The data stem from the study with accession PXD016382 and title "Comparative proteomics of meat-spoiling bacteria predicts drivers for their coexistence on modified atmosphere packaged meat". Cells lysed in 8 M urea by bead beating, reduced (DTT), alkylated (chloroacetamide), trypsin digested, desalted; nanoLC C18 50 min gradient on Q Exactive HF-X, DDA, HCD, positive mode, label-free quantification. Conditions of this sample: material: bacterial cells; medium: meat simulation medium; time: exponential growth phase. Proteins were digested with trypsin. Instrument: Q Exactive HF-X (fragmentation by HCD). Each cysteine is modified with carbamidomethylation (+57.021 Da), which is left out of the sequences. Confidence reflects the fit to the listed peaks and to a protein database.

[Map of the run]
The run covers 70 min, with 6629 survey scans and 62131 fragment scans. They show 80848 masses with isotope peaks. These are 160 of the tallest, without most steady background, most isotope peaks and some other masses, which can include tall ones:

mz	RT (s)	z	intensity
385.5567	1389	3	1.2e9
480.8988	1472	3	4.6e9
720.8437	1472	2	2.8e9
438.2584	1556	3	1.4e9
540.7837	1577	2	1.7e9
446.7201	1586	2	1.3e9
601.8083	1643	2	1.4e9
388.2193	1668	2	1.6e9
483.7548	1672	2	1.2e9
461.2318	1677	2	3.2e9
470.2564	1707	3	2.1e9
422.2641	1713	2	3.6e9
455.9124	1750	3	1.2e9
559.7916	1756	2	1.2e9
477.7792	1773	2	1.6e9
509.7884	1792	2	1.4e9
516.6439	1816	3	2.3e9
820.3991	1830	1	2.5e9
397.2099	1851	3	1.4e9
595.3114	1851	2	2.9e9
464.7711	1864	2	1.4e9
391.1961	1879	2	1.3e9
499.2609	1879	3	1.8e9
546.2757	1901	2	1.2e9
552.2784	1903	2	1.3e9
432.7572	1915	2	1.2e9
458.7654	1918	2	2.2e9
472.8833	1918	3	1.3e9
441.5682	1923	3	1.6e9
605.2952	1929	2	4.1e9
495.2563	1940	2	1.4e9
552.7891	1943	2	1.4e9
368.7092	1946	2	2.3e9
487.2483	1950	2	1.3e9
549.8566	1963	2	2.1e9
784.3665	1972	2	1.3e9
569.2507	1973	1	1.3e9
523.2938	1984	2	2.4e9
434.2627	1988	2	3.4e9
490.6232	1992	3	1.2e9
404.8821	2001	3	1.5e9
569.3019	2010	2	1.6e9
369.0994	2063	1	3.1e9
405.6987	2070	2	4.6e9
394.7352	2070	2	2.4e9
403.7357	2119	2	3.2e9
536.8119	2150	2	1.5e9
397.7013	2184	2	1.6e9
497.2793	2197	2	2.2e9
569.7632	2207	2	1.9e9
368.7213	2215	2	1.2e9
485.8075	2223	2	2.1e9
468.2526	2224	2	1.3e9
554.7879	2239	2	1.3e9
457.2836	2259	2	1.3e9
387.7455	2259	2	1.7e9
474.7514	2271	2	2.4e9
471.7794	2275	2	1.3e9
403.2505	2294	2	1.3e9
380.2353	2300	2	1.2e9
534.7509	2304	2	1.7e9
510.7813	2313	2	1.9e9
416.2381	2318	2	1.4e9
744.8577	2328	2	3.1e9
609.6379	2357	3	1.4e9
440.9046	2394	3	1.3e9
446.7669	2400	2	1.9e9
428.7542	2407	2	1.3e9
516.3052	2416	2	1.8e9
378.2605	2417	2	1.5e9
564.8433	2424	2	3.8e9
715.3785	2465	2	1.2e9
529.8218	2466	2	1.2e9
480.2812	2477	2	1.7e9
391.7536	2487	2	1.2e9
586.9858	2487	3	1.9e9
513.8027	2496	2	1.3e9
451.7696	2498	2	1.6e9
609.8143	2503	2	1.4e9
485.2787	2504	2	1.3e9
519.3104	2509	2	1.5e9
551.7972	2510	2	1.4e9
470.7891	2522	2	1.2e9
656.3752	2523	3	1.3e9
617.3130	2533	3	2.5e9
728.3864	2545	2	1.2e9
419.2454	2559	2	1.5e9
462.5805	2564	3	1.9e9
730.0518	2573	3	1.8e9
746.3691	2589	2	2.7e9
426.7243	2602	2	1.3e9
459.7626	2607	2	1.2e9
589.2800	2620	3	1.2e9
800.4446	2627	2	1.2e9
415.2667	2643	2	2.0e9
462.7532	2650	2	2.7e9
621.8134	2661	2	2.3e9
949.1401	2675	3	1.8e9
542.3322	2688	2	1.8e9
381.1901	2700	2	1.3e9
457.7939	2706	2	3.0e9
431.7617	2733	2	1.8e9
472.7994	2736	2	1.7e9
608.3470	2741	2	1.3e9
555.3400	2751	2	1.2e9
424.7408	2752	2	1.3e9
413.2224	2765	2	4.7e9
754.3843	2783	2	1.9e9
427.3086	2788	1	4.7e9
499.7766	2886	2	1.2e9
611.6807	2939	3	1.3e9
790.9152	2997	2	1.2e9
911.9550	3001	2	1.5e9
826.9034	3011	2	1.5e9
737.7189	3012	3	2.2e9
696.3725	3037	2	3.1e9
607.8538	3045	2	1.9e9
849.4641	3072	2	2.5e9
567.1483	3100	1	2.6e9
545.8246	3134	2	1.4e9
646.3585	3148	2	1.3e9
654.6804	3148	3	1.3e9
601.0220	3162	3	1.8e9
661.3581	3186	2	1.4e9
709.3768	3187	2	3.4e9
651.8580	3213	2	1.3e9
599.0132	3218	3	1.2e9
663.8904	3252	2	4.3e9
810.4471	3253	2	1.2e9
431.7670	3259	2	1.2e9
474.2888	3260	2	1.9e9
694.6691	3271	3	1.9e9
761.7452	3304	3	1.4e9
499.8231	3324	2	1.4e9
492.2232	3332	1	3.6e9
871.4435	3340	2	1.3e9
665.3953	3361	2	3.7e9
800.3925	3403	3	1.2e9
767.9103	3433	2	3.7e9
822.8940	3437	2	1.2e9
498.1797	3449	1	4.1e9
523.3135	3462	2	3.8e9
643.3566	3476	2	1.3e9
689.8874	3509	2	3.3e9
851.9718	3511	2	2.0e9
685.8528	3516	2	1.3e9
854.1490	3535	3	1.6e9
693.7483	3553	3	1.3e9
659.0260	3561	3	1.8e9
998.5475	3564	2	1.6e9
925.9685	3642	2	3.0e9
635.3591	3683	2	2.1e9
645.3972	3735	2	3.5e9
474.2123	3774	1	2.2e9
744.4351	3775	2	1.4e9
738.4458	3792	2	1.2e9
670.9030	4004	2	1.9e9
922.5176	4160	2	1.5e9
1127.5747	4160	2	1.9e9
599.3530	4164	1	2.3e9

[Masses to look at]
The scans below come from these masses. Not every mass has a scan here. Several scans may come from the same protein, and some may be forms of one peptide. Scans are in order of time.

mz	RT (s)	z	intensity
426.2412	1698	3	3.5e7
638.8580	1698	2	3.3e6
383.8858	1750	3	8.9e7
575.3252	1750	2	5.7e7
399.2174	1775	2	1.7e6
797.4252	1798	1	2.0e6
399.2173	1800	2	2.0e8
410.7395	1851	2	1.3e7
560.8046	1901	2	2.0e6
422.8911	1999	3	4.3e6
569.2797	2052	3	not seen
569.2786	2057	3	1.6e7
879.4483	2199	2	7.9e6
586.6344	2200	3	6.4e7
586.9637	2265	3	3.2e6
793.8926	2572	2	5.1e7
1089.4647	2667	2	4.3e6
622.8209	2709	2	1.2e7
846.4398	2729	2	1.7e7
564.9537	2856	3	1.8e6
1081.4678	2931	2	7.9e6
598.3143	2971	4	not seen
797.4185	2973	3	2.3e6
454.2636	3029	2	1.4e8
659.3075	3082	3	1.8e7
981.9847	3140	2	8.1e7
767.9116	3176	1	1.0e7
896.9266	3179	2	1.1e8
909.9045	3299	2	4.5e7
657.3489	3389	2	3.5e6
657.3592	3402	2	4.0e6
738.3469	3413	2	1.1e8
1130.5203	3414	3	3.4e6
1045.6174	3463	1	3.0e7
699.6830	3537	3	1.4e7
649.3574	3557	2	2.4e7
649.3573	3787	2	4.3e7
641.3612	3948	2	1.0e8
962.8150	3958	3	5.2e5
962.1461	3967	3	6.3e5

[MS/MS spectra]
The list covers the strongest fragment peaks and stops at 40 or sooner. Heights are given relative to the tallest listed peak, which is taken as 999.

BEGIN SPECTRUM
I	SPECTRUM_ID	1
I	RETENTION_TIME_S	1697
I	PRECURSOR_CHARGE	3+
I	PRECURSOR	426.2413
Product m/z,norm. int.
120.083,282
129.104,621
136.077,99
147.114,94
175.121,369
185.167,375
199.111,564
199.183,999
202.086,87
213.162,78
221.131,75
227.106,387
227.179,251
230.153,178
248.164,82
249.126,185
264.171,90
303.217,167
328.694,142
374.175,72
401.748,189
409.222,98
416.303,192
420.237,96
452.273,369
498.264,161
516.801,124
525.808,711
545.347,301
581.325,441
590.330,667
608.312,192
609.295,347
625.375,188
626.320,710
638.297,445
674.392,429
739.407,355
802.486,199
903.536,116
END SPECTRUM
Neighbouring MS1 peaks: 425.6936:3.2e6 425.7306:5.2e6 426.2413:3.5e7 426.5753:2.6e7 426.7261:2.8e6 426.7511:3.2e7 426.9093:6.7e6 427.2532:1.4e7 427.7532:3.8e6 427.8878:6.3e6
Peaks accounted for: 120.083 imm. F, 175.121 y1, 199.111 a2, 221.131 internal FT-CO, 227.106 b2, 230.153 internal TK, 249.126 internal FT, 264.171 y4-H2O^2, 303.217 y2, 328.694 y5-H2O^2, 374.175 b3, 401.748 y6^2, 416.303 y3, 420.237 prec-H2O^3, 452.273 y7^2, 516.801 y8-H2O^2, 525.808 y8^2, 545.347 y4, 581.325 y9-H2O^2, 590.330 y9^2, 674.392 y5, 802.486 y6, 903.536 y7
Best match: PEFTKEEIKR (confidence 99%)
From: Glutamine synthetase (glnA, A0AAW9JX88)

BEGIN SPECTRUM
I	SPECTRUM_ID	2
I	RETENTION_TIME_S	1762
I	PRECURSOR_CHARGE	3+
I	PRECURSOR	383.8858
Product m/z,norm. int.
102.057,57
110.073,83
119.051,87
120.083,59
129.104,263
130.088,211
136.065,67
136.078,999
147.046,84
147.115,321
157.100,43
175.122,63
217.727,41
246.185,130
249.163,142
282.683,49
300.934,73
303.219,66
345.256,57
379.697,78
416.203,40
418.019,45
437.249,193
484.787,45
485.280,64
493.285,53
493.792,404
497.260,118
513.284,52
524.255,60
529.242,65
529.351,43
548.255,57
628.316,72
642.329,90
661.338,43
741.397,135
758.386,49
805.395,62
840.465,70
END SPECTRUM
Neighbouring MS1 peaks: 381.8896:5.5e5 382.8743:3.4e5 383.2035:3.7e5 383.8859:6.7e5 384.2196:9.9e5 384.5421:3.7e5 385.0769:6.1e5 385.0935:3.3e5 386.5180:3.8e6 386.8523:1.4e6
Peaks accounted for: 102.057 imm. E, 129.104 y1-H2O, 130.088 y1-NH3, 136.078 imm. Y, 147.115 y1, 246.185 y2, 249.163 a2, 345.256 y3, 437.249 y7^2, 484.787 y8-H2O^2, 485.280 y8-NH3^2, 493.792 y8^2, 513.284 internal LRQD, 529.242 internal RQDE, 805.395 b6
Best match: YLRQDEVVK (confidence 99%)
From: Glutamine synthetase (glnA, A0AAW9JX88)

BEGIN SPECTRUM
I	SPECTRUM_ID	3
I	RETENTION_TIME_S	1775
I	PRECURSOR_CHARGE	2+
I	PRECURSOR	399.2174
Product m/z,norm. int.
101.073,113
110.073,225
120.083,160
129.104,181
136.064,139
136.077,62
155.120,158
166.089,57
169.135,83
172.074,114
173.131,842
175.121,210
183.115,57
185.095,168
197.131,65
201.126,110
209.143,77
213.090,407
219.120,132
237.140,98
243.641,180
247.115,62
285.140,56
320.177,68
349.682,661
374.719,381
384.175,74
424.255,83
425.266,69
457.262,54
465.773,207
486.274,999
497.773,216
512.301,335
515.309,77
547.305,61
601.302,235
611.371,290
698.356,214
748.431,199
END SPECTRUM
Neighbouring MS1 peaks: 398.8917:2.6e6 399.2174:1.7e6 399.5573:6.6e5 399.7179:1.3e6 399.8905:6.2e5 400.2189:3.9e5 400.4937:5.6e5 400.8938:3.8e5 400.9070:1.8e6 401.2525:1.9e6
Peaks accounted for: 169.135 a2, 175.121 y1, 197.131 b2, 243.641 y4^2, 349.682 y6^2, 486.274 y4, 601.302 y5, 698.356 y6
Best match: VPDPVDR (confidence 98%)
From: Glutamine synthetase (glnA, A0AAW9JX88)
Apparently also in the isolation window: TVM(+15.99)VHVSHLR (3+, m/z 398.89): 201.126 b2, 425.266 y3, 512.301 y4, 611.371 y5, 748.431 y6

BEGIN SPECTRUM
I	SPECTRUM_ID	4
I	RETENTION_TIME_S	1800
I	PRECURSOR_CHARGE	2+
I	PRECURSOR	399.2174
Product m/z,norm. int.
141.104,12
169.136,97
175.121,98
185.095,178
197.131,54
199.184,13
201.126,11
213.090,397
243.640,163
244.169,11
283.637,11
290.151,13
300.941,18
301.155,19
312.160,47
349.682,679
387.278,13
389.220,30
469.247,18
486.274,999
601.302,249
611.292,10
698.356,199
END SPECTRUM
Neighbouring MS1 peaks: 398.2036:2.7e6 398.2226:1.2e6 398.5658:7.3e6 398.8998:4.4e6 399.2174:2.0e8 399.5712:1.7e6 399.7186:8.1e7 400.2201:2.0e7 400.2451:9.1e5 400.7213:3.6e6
The same precursor as scan 3 and at about the same time. Shared peaks include that scan's b2, y1, y4, y4^2, y5, y6 and y6^2.
Peaks accounted for: 169.136 a2, 175.121 y1, 185.095 internal PD-CO, 197.131 b2, 213.090 internal PD, 243.640 y4^2, 290.151 y2, 301.155 y5^2, 312.160 b3, 349.682 y6^2, 389.220 y3, 469.247 y4-NH3, 486.274 y4, 601.302 y5, 698.356 y6
Best match: VPDPVDR (confidence 99%)
From: Glutamine synthetase (glnA, A0AAW9JX88)

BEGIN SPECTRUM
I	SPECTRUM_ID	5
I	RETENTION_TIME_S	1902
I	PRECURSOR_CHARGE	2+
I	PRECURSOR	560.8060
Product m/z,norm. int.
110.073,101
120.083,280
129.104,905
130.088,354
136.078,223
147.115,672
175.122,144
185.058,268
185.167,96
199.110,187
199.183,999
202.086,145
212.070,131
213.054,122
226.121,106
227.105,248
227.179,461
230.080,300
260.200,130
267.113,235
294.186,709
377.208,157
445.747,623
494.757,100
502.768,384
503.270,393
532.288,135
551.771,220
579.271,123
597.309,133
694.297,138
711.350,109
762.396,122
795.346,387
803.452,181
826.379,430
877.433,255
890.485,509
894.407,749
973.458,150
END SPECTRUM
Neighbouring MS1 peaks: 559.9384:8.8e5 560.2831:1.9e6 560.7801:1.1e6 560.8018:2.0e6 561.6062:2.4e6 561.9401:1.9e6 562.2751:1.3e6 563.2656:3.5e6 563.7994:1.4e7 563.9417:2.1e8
Against scan 1, this peptide measures about 156.10 Da lighter. Shared peaks include scan 1's b2. Moved by the same mass: scan 1's y2 to 147.115 (y1 here), y3 to 260.200 (y2 here).
Peaks accounted for: 120.083 imm. F, 130.088 y1-NH3, 147.115 y1, 199.110 a2, 227.105 b2, 260.200 y2, 503.270 y8-H2O^2
Best match: PEFTKEEIK (confidence 90%)
From: Glutamine synthetase (glnA, A0AAW9JX88)

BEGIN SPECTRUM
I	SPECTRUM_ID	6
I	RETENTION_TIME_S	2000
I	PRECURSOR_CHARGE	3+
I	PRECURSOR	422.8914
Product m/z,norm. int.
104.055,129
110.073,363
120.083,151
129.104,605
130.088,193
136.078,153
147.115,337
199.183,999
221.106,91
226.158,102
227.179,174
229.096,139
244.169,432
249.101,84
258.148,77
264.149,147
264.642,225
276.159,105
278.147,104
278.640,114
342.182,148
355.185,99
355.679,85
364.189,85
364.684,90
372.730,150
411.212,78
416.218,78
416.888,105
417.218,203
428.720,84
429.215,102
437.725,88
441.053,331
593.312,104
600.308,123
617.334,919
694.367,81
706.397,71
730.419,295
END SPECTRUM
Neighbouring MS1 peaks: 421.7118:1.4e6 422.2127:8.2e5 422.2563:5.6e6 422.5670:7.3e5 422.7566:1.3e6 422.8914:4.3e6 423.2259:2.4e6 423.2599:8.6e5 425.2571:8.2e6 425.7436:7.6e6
Peaks accounted for: 104.055 imm. M, 110.073 imm. H, 120.083 imm. F, 130.088 y1-NH3, 147.115 y1, 244.169 y2, 249.101 b2-NH3, 278.147 b5-H2O^2, 278.640 b5-NH3^2, 364.189 b7-H2O^2, 364.684 b7-NH3^2, 416.218 y7^2, 416.888 prec-H2O^3, 417.218 prec-NH3^3, 437.725 b8-H2O^2, 694.367 y6
Best match: QHGLHATFMPK (confidence 70%)
From: Glutamine synthetase (glnA, A0AAW9JX88), if the peptide is right

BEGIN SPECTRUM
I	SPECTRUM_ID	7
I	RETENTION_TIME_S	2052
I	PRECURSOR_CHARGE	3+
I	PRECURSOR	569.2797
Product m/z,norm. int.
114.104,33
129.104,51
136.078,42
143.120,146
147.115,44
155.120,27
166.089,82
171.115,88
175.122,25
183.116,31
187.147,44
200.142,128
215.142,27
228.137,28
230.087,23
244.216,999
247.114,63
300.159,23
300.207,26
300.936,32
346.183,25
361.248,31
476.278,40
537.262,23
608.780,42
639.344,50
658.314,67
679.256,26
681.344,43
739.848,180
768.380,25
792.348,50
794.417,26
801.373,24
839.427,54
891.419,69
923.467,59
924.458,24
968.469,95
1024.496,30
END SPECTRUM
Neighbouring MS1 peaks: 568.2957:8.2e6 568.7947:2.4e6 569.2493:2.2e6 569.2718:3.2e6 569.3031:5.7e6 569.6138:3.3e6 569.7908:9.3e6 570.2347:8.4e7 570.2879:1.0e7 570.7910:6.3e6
Peaks accounted for: 136.078 imm. Y, 175.122 y1, 200.142 a2, 228.137 b2, 608.780 y9^2, 658.314 y10^2, 739.848 y11^2
Best match: NIYVMTEEERHER (confidence 90%)
From: Glutamine synthetase (glnA, A0AAW9JX88)

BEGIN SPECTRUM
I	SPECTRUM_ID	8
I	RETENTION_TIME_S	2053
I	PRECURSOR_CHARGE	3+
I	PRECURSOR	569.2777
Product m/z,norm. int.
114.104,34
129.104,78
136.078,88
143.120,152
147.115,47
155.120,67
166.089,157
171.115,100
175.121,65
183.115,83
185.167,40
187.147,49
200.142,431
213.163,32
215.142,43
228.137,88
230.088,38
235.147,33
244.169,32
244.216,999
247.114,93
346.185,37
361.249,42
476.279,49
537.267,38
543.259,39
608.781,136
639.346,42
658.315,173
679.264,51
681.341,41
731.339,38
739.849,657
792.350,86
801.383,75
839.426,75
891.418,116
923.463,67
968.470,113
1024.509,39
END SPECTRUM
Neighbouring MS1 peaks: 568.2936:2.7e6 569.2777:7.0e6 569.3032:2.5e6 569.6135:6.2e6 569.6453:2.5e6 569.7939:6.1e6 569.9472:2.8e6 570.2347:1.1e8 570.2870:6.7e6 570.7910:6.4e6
Same precursor as scan 7 and at about the same time. The peaks in common include scan 7's b2, y1, y9^2, y10^2 and y11^2.
Peaks accounted for: 136.078 imm. Y, 175.121 y1, 200.142 a2, 228.137 b2, 543.259 y8^2, 608.781 y9^2, 658.315 y10^2, 731.339 y11-NH3^2, 739.849 y11^2
Best match: NIYVMTEEERHER (confidence 90%)
From: Glutamine synthetase (glnA, A0AAW9JX88)

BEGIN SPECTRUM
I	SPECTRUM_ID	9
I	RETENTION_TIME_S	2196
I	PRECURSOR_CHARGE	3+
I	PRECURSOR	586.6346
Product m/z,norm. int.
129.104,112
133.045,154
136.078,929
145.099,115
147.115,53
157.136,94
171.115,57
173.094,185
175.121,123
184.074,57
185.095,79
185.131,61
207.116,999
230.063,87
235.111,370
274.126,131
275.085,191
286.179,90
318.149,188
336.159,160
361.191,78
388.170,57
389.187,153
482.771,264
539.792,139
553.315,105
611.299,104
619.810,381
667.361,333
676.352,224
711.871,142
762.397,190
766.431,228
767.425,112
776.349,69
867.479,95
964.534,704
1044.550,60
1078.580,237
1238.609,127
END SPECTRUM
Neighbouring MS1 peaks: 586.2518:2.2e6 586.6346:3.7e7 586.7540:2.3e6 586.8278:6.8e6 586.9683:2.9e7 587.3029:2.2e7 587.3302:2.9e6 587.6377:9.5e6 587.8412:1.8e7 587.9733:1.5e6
Peaks accounted for: 133.045 imm. C(cam), 136.078 imm. Y, 145.099 internal TA-CO, 157.136 internal AI-CO, 173.094 internal TA, 175.121 y1, 185.131 internal AI, 207.116 a2, 235.111 b2, 274.126 internal IC, 275.085 internal CN, 286.179 internal TAI, 318.149 b3-H2O, 336.159 b3, 388.170 internal ICN, 389.187 b4-H2O, 482.771 y8^2, 539.792 y9^2, 553.315 y4, 611.299 y10-NH3^2, 619.810 y10^2, 667.361 y5, 676.352 y11^2, 711.871 y12^2, 762.397 y13^2, 766.431 y6, 776.349 b7-H2O, 867.479 y7, 964.534 y8, 1078.580 y9, 1238.609 y10
Best match: AYTAICNPTVNSYKR (confidence 99%)
From: Glutamine synthetase (glnA, A0AAW9JX88)

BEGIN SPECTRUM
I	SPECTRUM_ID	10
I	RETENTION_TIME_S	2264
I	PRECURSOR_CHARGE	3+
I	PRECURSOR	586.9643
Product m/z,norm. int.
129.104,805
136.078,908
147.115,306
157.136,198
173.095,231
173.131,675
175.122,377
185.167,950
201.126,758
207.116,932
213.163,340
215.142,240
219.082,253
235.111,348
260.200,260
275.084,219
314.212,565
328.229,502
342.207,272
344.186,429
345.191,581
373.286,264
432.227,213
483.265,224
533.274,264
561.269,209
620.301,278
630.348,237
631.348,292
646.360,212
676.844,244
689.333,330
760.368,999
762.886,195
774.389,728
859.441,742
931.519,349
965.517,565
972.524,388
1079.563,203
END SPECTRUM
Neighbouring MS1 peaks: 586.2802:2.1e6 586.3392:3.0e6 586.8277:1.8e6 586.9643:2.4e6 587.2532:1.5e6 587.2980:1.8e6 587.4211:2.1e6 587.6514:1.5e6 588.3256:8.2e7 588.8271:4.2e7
Relative to scan 9, the neutral mass is about 0.99 Da heavier. The peaks in common include scan 9's b2 and y1. Moved by the same mass, divided by the ion's charge: scan 9's y8 to 965.517, y8^2 to 483.265, y9 to 1079.563, y10^2 to 620.301, y11^2 to 676.844.
Peaks accounted for: 136.078 imm. Y, 175.122 y1, 207.116 a2, 235.111 b2, 483.265 y8^2, 620.301 y10^2, 676.844 y11^2, 762.886 y13^2, 965.517 y8, 1079.563 y9
Best match: AYTAICNPTVN(+0.98)SYKR (confidence 80%)
From: Glutamine synthetase (glnA, A0AAW9JX88), if the peptide is right

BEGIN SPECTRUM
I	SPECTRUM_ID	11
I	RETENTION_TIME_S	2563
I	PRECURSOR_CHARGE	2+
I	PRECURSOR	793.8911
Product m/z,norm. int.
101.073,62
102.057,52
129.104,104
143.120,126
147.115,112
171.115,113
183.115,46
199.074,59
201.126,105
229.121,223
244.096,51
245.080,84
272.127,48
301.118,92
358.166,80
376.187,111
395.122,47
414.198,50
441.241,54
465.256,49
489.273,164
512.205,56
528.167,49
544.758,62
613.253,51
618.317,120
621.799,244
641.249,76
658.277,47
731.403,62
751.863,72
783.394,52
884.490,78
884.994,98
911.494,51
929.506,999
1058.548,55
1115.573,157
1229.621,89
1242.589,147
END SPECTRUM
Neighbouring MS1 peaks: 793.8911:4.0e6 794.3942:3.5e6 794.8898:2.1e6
Peaks accounted for: 102.057 imm. E, 129.104 y1-H2O, 147.115 y1, 201.126 a2, 229.121 b2, 244.096 internal EN, 245.080 internal DE, 301.118 internal ENG, 358.166 b3, 376.187 y3, 441.241 internal EPTL, 465.256 y8^2, 489.273 y4, 512.205 b5-NH3, 618.317 y5, 641.249 b6-NH3, 658.277 b6, 731.403 y6, 911.494 y8-H2O, 929.506 y8, 1058.548 y9, 1115.573 y10, 1229.621 y11
Best match: LDENGEPTLELNDK (confidence 99%)
From: Glutamine synthetase (glnA, A0AAW9JX88)

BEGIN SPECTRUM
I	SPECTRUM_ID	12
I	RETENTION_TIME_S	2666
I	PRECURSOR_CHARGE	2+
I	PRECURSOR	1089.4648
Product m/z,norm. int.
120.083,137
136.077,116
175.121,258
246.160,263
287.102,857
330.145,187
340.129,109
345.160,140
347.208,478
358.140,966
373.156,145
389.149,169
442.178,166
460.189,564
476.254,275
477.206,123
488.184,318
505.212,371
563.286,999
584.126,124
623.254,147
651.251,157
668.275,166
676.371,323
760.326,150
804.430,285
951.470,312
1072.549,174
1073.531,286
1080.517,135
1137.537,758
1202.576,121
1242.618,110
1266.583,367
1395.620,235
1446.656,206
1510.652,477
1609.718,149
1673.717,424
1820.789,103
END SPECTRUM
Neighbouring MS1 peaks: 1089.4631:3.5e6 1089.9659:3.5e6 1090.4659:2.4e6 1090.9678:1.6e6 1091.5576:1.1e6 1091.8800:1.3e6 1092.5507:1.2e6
Peaks accounted for: 120.083 imm. F, 136.077 imm. Y, 175.121 y1, 246.160 y2, 287.102 b3, 330.145 a4, 340.129 b4-H2O, 347.208 y3, 358.140 b4, 476.254 y4, 488.184 b5-NH3, 505.212 b5, 563.286 y5, 651.251 b6-NH3, 668.275 b6, 676.371 y6, 804.430 y7, 951.470 y8, 1073.531 y10-CH4SO, 1080.517 y9, 1137.537 y10, 1202.576 y11-CH4SO, 1266.583 y11, 1395.620 y12, 1446.656 y13-CH4SO, 1510.652 y13, 1609.718 y14-CH4SO, 1673.717 y14, 1820.789 y15
Best match: DGNAFYDEEGEM(+15.99)QLSETAR (confidence 99%)
From: Glutamine synthetase (glnA, A0AAW9JX88)

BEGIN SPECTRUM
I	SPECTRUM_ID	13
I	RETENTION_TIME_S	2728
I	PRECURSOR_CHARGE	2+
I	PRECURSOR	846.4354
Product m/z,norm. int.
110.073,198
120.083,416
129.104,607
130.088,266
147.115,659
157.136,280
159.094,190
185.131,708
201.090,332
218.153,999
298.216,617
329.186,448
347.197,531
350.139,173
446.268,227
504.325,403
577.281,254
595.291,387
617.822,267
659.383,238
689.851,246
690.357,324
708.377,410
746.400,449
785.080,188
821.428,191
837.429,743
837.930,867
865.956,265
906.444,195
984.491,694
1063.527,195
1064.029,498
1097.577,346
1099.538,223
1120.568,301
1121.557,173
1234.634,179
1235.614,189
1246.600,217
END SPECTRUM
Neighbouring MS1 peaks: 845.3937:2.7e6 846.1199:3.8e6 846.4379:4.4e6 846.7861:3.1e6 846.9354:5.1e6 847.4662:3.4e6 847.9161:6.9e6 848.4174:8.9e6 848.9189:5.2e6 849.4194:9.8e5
Peaks accounted for: 110.073 imm. H, 120.083 imm. F, 129.104 y1-H2O, 130.088 y1-NH3, 147.115 y1, 157.136 internal AL-CO, 185.131 internal AL, 201.090 b2, 218.153 y2, 329.186 y3-H2O, 347.197 y3, 446.268 y4, 577.281 b6-H2O, 595.291 b6, 617.822 y10^2, 689.851 y12^2, 690.357 y12^2 iso1, 708.377 b7, 746.400 y13^2, 821.428 y7, 837.429 prec-H2O^2, 837.930 prec-H2O^2 iso1, 984.491 y8, 1097.577 y9, 1099.538 b10, 1234.634 y10, 1246.600 b11
Best match: EALGSHIYNNFVEAK (confidence 99%)
From: Glutamine synthetase (glnA, A0AAW9JX88)

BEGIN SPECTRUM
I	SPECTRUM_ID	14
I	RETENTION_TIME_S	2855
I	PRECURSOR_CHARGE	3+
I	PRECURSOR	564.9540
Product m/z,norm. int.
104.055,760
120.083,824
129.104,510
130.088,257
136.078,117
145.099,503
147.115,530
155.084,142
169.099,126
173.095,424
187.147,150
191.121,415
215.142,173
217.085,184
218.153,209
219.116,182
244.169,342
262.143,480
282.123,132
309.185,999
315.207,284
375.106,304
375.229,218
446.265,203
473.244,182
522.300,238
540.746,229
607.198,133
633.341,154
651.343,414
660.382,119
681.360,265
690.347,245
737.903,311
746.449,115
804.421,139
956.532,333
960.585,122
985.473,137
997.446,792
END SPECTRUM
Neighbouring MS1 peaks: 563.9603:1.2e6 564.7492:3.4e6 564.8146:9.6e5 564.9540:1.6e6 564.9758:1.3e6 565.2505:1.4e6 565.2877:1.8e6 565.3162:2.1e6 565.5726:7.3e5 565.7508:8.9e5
Peaks accounted for: 120.083 imm. F, 130.088 y1-NH3, 136.078 imm. Y, 147.115 y1, 173.095 a2, 218.153 y2, 446.265 y4, 690.347 b7-H2O, 985.473 y8
Best match: EALGSHIYN(+0.98)NFVEAK (confidence 25%); else EALGSHIYNN(+0.98)FVEAK (confidence 20%)
The site of the modification is ambiguous.
From: Glutamine synthetase (glnA, A0AAW9JX88), if the peptide is right

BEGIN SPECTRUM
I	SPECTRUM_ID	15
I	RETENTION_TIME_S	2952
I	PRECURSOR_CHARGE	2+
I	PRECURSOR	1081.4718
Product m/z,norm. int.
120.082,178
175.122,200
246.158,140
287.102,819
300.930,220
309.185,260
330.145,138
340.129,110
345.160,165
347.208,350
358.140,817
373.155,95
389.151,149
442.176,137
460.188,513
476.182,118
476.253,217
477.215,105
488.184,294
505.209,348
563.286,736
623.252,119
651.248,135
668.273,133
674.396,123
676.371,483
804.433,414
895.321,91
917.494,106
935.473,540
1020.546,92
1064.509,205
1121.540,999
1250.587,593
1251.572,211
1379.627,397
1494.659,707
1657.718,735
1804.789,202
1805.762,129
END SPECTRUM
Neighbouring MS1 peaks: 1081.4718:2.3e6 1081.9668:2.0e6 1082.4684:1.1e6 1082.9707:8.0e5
Compared with scan 12, this peptide measures about 15.99 Da lighter. Shared peaks include scan 12's b6, y1, y2, y3, y4, y5, y6 and y7. Shifted by that mass: scan 12's y8 to 935.473, y9 to 1064.509, y10 to 1121.540, y11 to 1250.587, y12 to 1379.627.
Peaks accounted for: 120.082 imm. F, 175.122 y1, 246.158 y2, 287.102 b3, 330.145 a4, 340.129 b4-H2O, 347.208 y3, 358.140 b4, 389.151 internal EMQ, 476.253 y4, 477.215 a5, 488.184 b5-NH3, 505.209 b5, 563.286 y5, 651.248 b6-NH3, 668.273 b6, 676.371 y6, 804.433 y7, 895.321 b8-NH3, 935.473 y8, 1064.509 y9, 1121.540 y10, 1250.587 y11, 1379.627 y12, 1494.659 y13, 1657.718 y14, 1804.789 y15
Best match: DGNAFYDEEGEMQLSETAR (confidence 99%)
From: Glutamine synthetase (glnA, A0AAW9JX88)

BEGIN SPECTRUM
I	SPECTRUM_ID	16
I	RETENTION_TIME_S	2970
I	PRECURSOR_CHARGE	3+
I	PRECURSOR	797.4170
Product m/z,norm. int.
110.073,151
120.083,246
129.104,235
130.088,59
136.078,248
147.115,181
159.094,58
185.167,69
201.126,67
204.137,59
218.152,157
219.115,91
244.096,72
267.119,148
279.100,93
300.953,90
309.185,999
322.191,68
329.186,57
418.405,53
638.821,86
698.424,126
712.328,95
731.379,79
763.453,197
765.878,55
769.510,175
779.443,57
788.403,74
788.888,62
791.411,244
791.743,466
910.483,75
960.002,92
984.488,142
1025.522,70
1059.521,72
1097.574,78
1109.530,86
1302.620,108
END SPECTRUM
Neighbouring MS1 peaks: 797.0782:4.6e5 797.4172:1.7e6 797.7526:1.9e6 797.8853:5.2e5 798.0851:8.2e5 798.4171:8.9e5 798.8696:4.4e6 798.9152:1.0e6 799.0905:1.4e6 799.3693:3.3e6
Against scan 13, this peptide measures about 698.37 Da heavier. Recurring here: that scan's y1, y2, y8 and y9.
Peaks accounted for: 110.073 imm. H, 120.083 imm. F, 129.104 y1-H2O, 130.088 y1-NH3, 136.078 imm. Y, 147.115 y1, 201.126 y2-NH3, 218.152 y2, 244.096 b2, 329.186 y3-H2O, 638.821 b12-NH3^2, 791.411 prec-H2O^3, 791.743 prec-NH3^3, 910.483 y16^2, 984.488 y8, 1097.574 y9
Best match: QDEVVKEALGSHIYNNFVEAK (confidence 90%)
From: Glutamine synthetase (glnA, A0AAW9JX88)

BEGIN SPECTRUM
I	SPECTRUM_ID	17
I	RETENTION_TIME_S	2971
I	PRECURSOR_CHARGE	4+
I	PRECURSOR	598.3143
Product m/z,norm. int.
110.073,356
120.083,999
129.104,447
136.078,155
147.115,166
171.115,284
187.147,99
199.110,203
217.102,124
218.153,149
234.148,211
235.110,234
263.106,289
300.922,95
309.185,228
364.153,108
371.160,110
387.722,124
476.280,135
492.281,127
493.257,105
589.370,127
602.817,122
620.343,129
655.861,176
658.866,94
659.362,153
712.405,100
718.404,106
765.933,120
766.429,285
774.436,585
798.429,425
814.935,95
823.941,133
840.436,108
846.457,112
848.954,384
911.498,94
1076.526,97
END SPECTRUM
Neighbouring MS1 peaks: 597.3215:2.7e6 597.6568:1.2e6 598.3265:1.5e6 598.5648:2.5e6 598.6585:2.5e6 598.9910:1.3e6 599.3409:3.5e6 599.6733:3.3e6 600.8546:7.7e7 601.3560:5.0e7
Peaks accounted for: 110.073 imm. H, 120.083 imm. F, 129.104 y1-H2O, 136.078 imm. Y, 147.115 y1, 218.153 y2
Best match: QDEVVKEALGSHIYNNFVEAK (confidence 60%)
From: Glutamine synthetase (glnA, A0AAW9JX88), if the peptide is right

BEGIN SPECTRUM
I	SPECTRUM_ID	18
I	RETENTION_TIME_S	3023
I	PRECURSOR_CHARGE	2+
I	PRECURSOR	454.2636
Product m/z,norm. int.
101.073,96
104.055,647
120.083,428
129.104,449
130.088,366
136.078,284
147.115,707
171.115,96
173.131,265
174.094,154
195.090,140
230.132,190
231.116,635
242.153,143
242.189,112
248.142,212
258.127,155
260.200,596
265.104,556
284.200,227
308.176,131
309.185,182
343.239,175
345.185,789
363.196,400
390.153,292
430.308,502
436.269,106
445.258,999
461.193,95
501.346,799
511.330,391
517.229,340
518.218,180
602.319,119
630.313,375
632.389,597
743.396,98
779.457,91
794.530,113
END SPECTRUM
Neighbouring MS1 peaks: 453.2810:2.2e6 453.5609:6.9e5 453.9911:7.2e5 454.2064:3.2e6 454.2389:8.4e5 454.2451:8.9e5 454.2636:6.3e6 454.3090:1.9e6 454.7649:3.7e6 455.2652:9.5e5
Peaks accounted for: 101.073 a1, 104.055 imm. M, 120.083 imm. F, 129.104 y1-H2O, 130.088 y1-NH3, 147.115 y1, 171.115 internal GI, 242.153 internal AGI, 242.189 y2-H2O, 248.142 a2, 258.127 b2-H2O, 260.200 y2, 284.200 internal GIL, 390.153 b3-NH3, 430.308 y4, 445.258 prec-H2O^2, 461.193 b4-NH3, 501.346 y5, 517.229 b5-H2O, 518.218 b5-NH3, 630.313 b6-H2O, 632.389 y6, 743.396 b7-H2O, 779.457 y7
Best match: QFMAGILK (confidence 99%)
From: Glutamine synthetase (glnA, A0AAW9JX88)

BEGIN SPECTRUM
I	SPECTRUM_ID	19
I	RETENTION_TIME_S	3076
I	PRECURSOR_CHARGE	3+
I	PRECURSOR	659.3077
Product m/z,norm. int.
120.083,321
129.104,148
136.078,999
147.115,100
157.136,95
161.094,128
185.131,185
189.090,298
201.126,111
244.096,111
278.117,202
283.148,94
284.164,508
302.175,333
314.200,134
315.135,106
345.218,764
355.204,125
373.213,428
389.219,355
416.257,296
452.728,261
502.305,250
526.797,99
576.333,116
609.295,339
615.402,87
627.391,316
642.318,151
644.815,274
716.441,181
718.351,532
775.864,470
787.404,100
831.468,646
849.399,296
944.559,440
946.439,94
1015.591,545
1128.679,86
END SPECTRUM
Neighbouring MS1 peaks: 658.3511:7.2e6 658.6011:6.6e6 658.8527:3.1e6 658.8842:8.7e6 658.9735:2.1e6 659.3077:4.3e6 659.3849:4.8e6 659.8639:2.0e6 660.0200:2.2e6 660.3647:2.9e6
Peaks accounted for: 120.083 imm. F, 136.078 imm. Y, 278.117 b3, 314.200 y2-NH3, 452.728 y7^2, 609.295 y10^2, 644.815 y11^2, 718.351 y12^2, 775.864 y13^2, 849.399 y14^2
Best match: GGYFDFAPTDLGENCRR picked at isotope +1 (confidence 90%)
From: Glutamine synthetase (glnA, A0AAW9JX88)

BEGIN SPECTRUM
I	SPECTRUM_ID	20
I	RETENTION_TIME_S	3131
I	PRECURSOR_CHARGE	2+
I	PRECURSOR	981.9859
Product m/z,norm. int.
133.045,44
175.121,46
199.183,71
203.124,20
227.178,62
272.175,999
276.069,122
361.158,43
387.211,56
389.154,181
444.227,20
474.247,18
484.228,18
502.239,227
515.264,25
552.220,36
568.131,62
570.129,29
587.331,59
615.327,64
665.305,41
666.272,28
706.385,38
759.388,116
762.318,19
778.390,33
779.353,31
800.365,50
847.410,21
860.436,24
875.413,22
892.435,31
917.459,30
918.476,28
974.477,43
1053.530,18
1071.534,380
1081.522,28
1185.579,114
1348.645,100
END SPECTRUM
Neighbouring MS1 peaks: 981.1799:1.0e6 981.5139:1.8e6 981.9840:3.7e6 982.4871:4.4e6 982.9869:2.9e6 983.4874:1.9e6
Peaks accounted for: 133.045 imm. C(cam), 175.121 y1, 199.183 a2, 227.178 b2, 272.175 y2, 276.069 internal CD, 387.211 b3, 389.154 internal ICD, 444.227 y4, 474.247 a4, 484.228 b4-H2O, 502.239 b4, 515.264 y5, 552.220 internal CDIY, 587.331 a5, 615.327 b5, 759.388 y7, 778.390 b6, 860.436 y8, 875.413 b7-NH3, 892.435 b7, 917.459 y9, 974.477 y10, 1053.530 y11-H2O, 1071.534 y11, 1185.579 y12, 1348.645 y13
Best match: LICDIYNPGGTPFAGDPR (confidence 99%)
From: Glutamine synthetase (glnA, A0AAW9JX88)

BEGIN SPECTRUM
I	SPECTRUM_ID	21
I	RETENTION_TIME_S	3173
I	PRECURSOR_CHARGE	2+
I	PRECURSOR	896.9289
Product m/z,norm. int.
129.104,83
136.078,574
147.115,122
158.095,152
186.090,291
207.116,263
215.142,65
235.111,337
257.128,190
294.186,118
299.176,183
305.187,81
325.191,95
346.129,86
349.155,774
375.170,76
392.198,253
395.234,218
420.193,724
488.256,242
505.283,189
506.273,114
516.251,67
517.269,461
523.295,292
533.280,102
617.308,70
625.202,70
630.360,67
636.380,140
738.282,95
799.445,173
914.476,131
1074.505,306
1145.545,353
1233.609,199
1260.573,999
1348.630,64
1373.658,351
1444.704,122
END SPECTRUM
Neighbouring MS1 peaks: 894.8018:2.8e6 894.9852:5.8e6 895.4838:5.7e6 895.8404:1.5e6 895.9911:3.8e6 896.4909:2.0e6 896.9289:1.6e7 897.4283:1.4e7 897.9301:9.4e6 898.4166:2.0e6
Peaks accounted for: 129.104 y1-H2O, 136.078 imm. Y, 147.115 y1, 158.095 internal AN-CO, 186.090 internal AN, 207.116 a2, 235.111 b2, 257.128 internal ANA, 294.186 y2, 299.176 internal NAI, 349.155 b3, 392.198 a4, 395.234 y3, 420.193 b4, 505.283 y4-H2O, 506.273 y4-NH3, 516.251 b5-NH3, 523.295 y4, 533.280 b5, 636.380 y5, 799.445 y6, 914.476 y7, 1074.505 y8, 1145.545 y9, 1260.573 y10, 1373.658 y11, 1444.704 y12
Best match: YANAIDACDYIQTFK (confidence 99%)
From: Glutamine synthetase (glnA, A0AAW9JX88)
Apparently also in the isolation window: ITTEDPMNNFLPDTGK (2+, m/z 896.94): 215.142 b2, 305.187 y3, 517.269 y5, 1233.609 y11, 1348.630 y12

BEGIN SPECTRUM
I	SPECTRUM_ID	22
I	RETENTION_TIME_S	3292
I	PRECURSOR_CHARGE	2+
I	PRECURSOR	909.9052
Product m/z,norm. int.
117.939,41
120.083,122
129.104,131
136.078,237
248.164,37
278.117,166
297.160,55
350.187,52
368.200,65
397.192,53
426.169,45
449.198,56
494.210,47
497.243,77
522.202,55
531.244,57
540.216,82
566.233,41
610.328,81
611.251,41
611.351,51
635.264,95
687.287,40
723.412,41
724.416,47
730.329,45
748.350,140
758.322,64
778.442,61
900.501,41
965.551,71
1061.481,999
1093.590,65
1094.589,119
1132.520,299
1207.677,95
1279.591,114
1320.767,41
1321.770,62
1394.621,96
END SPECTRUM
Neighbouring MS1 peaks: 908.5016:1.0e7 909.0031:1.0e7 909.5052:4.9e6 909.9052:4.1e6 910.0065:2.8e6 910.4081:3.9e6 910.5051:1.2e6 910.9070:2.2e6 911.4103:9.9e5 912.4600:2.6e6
Peaks accounted for: 120.083 imm. F, 136.078 imm. Y, 278.117 b3, 426.169 internal YFD, 449.198 y3, 522.202 b5-H2O, 531.244 y9^2, 540.216 b5, 635.264 y5, 687.287 b6, 730.329 a7, 748.350 y6, 758.322 b7, 1061.481 y9, 1132.520 y10, 1279.591 y11, 1394.621 y12
Best match: GGYFDFAPTDLGENCR (confidence 99%)
From: Glutamine synthetase (glnA, A0AAW9JX88)

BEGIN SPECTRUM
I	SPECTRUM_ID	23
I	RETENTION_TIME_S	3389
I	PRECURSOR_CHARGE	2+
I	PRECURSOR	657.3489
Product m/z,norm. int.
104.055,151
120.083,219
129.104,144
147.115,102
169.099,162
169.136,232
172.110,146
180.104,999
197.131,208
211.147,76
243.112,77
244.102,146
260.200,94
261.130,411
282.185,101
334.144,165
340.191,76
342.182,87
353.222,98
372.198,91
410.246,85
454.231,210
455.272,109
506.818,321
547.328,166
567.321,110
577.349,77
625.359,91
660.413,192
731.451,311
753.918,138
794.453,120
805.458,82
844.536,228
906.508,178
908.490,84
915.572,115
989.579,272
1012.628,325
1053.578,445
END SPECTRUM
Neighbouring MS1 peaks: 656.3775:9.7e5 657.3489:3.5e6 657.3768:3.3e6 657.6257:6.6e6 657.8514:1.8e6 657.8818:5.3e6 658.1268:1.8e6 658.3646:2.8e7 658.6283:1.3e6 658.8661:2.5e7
Peaks accounted for: 104.055 imm. M, 120.083 imm. F, 129.104 y1-H2O, 147.115 y1, 197.131 b2-CH4SO, 260.200 y2, 261.130 b2, 577.349 y5, 625.359 prec-CH4SO^2, 805.458 y7, 906.508 y8, 989.579 y9-CH4SO, 1053.578 y9
Best match: LM(+15.99)FTDIM(+15.99)GIIK (confidence 90%)
From: Glutamine synthetase (glnA, A0AAW9JX88)

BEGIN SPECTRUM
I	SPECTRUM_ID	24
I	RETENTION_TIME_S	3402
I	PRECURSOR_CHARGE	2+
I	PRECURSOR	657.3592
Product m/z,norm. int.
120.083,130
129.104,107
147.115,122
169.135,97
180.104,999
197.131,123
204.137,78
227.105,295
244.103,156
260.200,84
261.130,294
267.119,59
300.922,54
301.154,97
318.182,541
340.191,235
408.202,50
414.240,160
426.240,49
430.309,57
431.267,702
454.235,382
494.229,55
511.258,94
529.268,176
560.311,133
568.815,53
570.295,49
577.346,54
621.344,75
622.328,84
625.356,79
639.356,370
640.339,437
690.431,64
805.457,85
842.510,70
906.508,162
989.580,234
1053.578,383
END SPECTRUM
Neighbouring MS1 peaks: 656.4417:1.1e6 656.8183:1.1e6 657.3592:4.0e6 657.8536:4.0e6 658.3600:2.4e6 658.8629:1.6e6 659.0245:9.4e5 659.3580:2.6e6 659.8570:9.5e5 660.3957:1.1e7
Same precursor as scan 23 and at about the same time. The peaks in common include scan 23's b2, y1, y2, y5, y7, y8 and y9.
Peaks accounted for: 120.083 imm. F, 129.104 y1-H2O, 147.115 y1, 197.131 b2-CH4SO, 260.200 y2, 261.130 b2, 408.202 b3, 430.309 y4, 577.346 y5, 625.356 prec-CH4SO^2, 690.431 y6, 805.457 y7, 842.510 y8-CH4SO, 906.508 y8, 989.580 y9-CH4SO, 1053.578 y9
Best match: LM(+15.99)FTDIM(+15.99)GIIK (confidence 90%)
From: Glutamine synthetase (glnA, A0AAW9JX88)

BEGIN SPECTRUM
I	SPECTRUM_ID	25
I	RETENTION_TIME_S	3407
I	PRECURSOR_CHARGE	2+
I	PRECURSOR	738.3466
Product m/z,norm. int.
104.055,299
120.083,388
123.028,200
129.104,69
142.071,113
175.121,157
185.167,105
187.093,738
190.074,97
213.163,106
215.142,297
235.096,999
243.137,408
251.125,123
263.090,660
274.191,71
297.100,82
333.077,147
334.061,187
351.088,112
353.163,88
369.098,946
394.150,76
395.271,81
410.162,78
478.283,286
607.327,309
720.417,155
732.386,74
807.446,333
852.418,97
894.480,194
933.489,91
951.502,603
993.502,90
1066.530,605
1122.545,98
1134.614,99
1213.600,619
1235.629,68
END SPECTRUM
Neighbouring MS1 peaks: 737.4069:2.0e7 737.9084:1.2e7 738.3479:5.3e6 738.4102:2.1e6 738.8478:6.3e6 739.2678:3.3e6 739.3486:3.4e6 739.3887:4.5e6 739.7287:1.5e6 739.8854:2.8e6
Peaks accounted for: 104.055 imm. M, 120.083 imm. F, 175.121 y1, 215.142 internal IE-CO, 235.096 a2, 243.137 internal IE, 263.090 b2, 274.191 y2, 394.150 internal MFD, 410.162 b3, 478.283 y4, 607.327 y5, 720.417 y6, 807.446 y7, 894.480 y8, 933.489 y9-H2O, 951.502 y9, 1066.530 y10, 1213.600 y11
Best match: MMFDGSSIEGFVR (confidence 99%)
From: Glutamine synthetase (glnA, A0AAW9JX88)

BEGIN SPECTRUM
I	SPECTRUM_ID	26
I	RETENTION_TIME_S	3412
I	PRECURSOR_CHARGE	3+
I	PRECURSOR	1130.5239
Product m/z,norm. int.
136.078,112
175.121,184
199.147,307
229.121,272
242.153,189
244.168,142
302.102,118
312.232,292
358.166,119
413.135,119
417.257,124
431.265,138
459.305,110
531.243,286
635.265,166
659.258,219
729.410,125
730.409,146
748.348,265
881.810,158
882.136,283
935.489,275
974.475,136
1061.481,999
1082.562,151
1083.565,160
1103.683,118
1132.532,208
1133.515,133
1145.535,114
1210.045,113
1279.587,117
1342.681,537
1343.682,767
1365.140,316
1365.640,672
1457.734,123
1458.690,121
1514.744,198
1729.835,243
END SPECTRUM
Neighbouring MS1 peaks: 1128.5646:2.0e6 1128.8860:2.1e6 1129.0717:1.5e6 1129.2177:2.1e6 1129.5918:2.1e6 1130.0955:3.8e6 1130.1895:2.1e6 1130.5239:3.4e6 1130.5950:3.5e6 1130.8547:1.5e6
Peaks accounted for: 136.078 imm. Y, 175.121 y1, 229.121 b2, 358.166 b3, 531.243 y9^2, 635.265 y5, 748.348 y6, 1061.481 y9, 1210.045 y21^2, 1279.587 y11, 1365.640 y24^2
Best match: LDENGEPTLELN(+0.98)DKGGYFDFAPTDLGENCR picked at isotope +2 (confidence 80%); else LDEN(+0.98)GEPTLELNDKGGYFDFAPTDLGENCR picked at isotope +2 (confidence 10%)
From: Glutamine synthetase (glnA, A0AAW9JX88)

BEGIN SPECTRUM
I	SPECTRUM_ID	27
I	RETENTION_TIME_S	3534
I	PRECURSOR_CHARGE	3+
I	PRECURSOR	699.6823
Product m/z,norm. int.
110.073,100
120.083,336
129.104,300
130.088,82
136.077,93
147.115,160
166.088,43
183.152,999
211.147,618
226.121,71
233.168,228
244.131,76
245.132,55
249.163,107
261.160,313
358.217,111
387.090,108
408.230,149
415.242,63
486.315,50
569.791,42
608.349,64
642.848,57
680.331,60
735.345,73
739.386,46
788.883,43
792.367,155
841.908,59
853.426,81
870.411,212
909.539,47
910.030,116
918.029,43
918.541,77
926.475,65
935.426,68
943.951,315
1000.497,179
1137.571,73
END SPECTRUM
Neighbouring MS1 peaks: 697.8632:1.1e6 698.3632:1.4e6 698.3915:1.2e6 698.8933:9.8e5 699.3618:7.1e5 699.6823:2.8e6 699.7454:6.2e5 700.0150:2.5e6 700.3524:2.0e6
Peaks accounted for: 110.073 imm. H, 120.083 imm. F, 129.104 y1-H2O, 130.088 y1-NH3, 147.115 y1, 183.152 a2, 211.147 b2, 244.131 y2-NH3, 261.160 y2, 358.217 b3, 408.230 y3, 415.242 b4, 608.349 y5, 735.345 y13^2, 739.386 y6, 792.367 y14^2, 841.908 y15^2, 853.426 y7, 870.411 y16^2, 935.426 y17-NH3^2, 943.951 y17^2, 1000.497 y8, 1137.571 y9
Best match: PLFGVNGSGMHFNMSLFNK (confidence 99%)
From: Glutamine synthetase (glnA, A0AAW9JX88)

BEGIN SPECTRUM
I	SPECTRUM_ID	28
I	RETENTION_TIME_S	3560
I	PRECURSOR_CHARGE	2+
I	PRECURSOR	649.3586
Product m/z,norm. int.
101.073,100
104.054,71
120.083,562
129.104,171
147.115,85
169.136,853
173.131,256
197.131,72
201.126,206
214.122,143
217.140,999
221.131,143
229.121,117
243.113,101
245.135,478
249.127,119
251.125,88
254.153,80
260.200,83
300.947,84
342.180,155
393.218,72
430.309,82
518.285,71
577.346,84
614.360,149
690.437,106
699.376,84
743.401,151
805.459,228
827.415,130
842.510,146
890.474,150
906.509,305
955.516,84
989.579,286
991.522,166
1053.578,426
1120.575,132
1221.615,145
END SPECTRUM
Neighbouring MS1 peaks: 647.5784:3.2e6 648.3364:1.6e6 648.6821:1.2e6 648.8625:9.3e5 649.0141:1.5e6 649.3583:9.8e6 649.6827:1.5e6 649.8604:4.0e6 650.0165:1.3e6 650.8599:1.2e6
Compared with scan 23, this peptide measures about 15.98 Da lighter. Shared peaks include that scan's y1, y2, y5, y7, y8 and y9.
Peaks accounted for: 104.054 imm. M, 120.083 imm. F, 129.104 y1-H2O, 147.115 y1, 201.126 internal DI-CO, 217.140 a2, 221.131 internal FT-CO, 229.121 internal DI, 245.135 b2, 249.127 internal FT, 260.200 y2, 430.309 y4, 518.285 y9-H2O^2, 577.346 y5, 690.437 y6, 805.459 y7, 842.510 y8-CH4SO, 906.509 y8, 989.579 y9-CH4SO, 1053.578 y9
Best match: LMFTDIM(+15.99)GIIK (confidence 99%)
From: Glutamine synthetase (glnA, A0AAW9JX88)

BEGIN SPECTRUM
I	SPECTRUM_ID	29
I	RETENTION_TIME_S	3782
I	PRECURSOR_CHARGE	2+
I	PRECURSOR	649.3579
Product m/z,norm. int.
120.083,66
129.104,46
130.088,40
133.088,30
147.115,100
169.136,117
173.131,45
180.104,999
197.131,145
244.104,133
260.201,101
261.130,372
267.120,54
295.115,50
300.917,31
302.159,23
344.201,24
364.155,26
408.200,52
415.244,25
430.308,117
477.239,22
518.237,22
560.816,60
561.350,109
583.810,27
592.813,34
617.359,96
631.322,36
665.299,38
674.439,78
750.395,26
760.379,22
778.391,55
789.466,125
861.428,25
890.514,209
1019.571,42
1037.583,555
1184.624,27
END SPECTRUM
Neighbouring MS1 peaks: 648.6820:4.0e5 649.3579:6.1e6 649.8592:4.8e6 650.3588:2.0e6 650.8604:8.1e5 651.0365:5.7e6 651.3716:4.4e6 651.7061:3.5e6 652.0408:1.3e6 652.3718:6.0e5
Same precursor as scan 28, but 4 min later. A modification may sit on another residue here, which would move the fragments between the two sites. Shared peaks include scan 28's y1, y2 and y4.
Peaks accounted for: 120.083 imm. F, 129.104 y1-H2O, 130.088 y1-NH3, 147.115 y1, 197.131 b2-CH4SO, 260.201 y2, 261.130 b2, 267.120 internal M(+15.99)F-CO, 295.115 internal M(+15.99)F, 302.159 internal IMG, 344.201 b3-CH4SO, 364.155 internal FTD, 408.200 b3, 415.244 internal IMGI, 430.308 y4, 477.239 internal FTDI, 560.816 y10-CH4SO^2, 561.350 y5, 583.810 y10-H2O^2, 592.813 y10^2, 617.359 prec-CH4SO^2, 674.439 y6, 789.466 y7, 861.428 b8-CH4SO, 890.514 y8, 1019.571 y9-H2O, 1037.583 y9, 1184.624 y10
Best match: LM(+15.99)FTDIMGIIK (confidence 99%)
From: Glutamine synthetase (glnA, A0AAW9JX88)

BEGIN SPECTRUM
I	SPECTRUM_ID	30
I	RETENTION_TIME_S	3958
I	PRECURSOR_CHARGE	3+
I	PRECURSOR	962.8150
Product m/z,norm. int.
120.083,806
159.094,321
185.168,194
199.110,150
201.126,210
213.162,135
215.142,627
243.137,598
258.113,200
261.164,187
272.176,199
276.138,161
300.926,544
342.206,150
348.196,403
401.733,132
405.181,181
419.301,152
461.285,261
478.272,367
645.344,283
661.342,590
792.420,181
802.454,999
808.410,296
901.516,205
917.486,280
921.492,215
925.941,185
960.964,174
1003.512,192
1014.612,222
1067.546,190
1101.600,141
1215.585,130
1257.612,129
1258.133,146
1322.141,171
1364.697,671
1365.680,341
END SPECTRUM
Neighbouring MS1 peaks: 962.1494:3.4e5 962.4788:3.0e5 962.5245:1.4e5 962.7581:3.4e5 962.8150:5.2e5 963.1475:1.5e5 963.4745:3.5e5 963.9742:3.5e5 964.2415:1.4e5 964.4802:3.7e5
Peaks accounted for: 120.083 imm. F, 159.094 imm. W, 215.142 a2, 243.137 b2, 645.344 y11-H2O^2, 661.342 y6, 808.410 y7, 921.492 y8, 1258.133 y21^2
Best match: IEESDM(+15.99)YLRPDLTSWLIFPW(+15.99)GTGK (confidence 30%); else IEESDMYLRPDLTSW(+15.99)LIFPW(+15.99)GTGK (confidence 5%)
The site of the modification is ambiguous.
From: a variant or close relative of Glutamine synthetase (glnA, A0AAW9JX88), if the peptide is right

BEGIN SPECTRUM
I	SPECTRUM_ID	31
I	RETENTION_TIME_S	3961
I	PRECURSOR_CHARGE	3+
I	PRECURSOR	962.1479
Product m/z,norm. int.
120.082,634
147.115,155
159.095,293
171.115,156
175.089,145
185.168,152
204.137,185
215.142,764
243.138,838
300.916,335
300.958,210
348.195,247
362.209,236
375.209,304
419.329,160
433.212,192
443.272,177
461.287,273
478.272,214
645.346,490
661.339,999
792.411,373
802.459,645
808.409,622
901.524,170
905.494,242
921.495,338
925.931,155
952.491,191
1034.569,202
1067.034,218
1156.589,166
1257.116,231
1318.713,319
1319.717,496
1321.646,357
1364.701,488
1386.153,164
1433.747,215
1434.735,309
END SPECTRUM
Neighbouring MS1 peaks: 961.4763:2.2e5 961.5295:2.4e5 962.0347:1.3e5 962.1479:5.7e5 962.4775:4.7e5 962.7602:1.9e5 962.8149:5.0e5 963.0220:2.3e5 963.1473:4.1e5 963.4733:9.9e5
Peaks accounted for: 120.082 imm. F, 147.115 y1, 159.095 imm. W, 204.137 y2, 215.142 a2, 243.138 b2, 362.209 y4, 645.346 y6, 792.411 y7, 905.494 y8, 1257.116 y21^2, 1321.646 y22^2, 1386.153 y23^2
Best match: IEESDM(+15.99)YLRPDLDSWLIFPWGTGK (confidence 55%); else IEESDMYLRPDLDSWLIFPW(+15.99)GTGK (confidence 30%)
The site of the modification is ambiguous.
From: Glutamine synthetase (glnA, A0AAW9JX88)

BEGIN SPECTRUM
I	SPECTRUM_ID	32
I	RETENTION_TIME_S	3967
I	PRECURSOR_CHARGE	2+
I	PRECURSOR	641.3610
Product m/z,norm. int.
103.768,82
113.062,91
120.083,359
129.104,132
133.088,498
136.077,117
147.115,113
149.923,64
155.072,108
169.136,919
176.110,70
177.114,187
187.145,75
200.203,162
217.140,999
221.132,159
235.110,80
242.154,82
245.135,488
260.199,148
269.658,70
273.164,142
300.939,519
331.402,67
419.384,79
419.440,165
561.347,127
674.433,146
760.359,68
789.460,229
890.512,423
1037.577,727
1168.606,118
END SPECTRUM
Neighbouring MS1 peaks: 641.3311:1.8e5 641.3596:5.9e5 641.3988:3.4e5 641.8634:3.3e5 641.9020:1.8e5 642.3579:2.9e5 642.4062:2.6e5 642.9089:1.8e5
Against scan 29, this peptide measures about 15.99 Da lighter. Recurring here: that scan's y1, y2, y5, y6, y7, y8 and y9. Shifted by that mass: scan 29's b2 to 245.135.
Peaks accounted for: 120.083 imm. F, 129.104 y1-H2O, 147.115 y1, 217.140 a2, 245.135 b2, 260.199 y2, 561.347 y5, 674.433 y6, 789.460 y7, 890.512 y8, 1037.577 y9
Best match: LMFTDIMGIIK (confidence 99%)
From: Glutamine synthetase (glnA, A0AAW9JX88)

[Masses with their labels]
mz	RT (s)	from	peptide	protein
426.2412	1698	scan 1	PEFTKEEIKR	glnA
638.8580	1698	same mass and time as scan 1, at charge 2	PEFTKEEIKR	glnA
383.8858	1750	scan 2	YLRQDEVVK	glnA
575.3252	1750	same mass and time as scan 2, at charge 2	YLRQDEVVK	glnA
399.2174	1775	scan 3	VPDPVDR	glnA
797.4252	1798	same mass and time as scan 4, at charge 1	VPDPVDR	glnA
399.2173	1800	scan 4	VPDPVDR	glnA
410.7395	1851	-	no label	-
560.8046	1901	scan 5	PEFTKEEIK	glnA
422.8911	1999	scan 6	QHGLHATFMPK (uncertain)	glnA, if the peptide is right
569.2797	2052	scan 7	NIYVMTEEERHER	glnA
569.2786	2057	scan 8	NIYVMTEEERHER	glnA
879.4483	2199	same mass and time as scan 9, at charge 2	AYTAICNPTVNSYKR	glnA
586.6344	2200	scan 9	AYTAICNPTVNSYKR	glnA
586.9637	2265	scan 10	AYTAICNPTVN(+0.98)SYKR (uncertain)	glnA, if the peptide is right
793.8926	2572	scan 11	LDENGEPTLELNDK	glnA
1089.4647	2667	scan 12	DGNAFYDEEGEM(+15.99)QLSETAR	glnA
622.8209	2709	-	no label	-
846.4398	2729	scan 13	EALGSHIYNNFVEAK	glnA
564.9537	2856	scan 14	EALGSHIYN(+0.98)NFVEAK (only a guess)	glnA, if the peptide is right
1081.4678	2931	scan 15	DGNAFYDEEGEMQLSETAR	glnA
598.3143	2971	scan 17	QDEVVKEALGSHIYNNFVEAK (uncertain)	glnA, if the peptide is right
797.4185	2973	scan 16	QDEVVKEALGSHIYNNFVEAK	glnA
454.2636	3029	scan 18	QFMAGILK	glnA
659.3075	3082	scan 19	GGYFDFAPTDLGENCRR picked at isotope +1	glnA
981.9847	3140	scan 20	LICDIYNPGGTPFAGDPR	glnA
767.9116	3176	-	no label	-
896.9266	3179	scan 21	YANAIDACDYIQTFK	glnA
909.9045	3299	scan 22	GGYFDFAPTDLGENCR	glnA
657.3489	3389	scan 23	LM(+15.99)FTDIM(+15.99)GIIK	glnA
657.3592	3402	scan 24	LM(+15.99)FTDIM(+15.99)GIIK	glnA
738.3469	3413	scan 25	MMFDGSSIEGFVR	glnA
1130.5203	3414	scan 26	LDENGEPTLELN(+0.98)DKGGYFDFAPTDLGENCR picked at isotope +2 (uncertain)	glnA
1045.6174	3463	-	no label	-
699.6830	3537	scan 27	PLFGVNGSGMHFNMSLFNK	glnA
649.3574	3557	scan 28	LMFTDIM(+15.99)GIIK	glnA
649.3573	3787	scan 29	LM(+15.99)FTDIMGIIK	glnA
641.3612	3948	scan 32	LMFTDIMGIIK	glnA
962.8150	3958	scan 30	IEESDM(+15.99)YLRPDLTSWLIFPW(+15.99)GTGK (only a guess)	a variant or close relative of glnA, if the peptide is right
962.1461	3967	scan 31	IEESDM(+15.99)YLRPDLDSWLIFPWGTGK (site uncertain)	glnA

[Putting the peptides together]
- Scans 1, 2, 3, 4, 5, 7, 8, 9, 11, 12, 13, 15, 16, 18, 19, 20, 21, 22, 23, 24, 25, 26, 27, 28, 29, 31 and 32: 20 peptides of Glutamine synthetase (glnA, A0AAW9JX88). These scans cover residues 2-11, 23-33, 50-86, 92-109, 140-170, 201-215, 235-280, 284-298, 364-383 and 398-421 of its 444 residues. Scans 6, 10, 14, 17 and 30 may belong here too.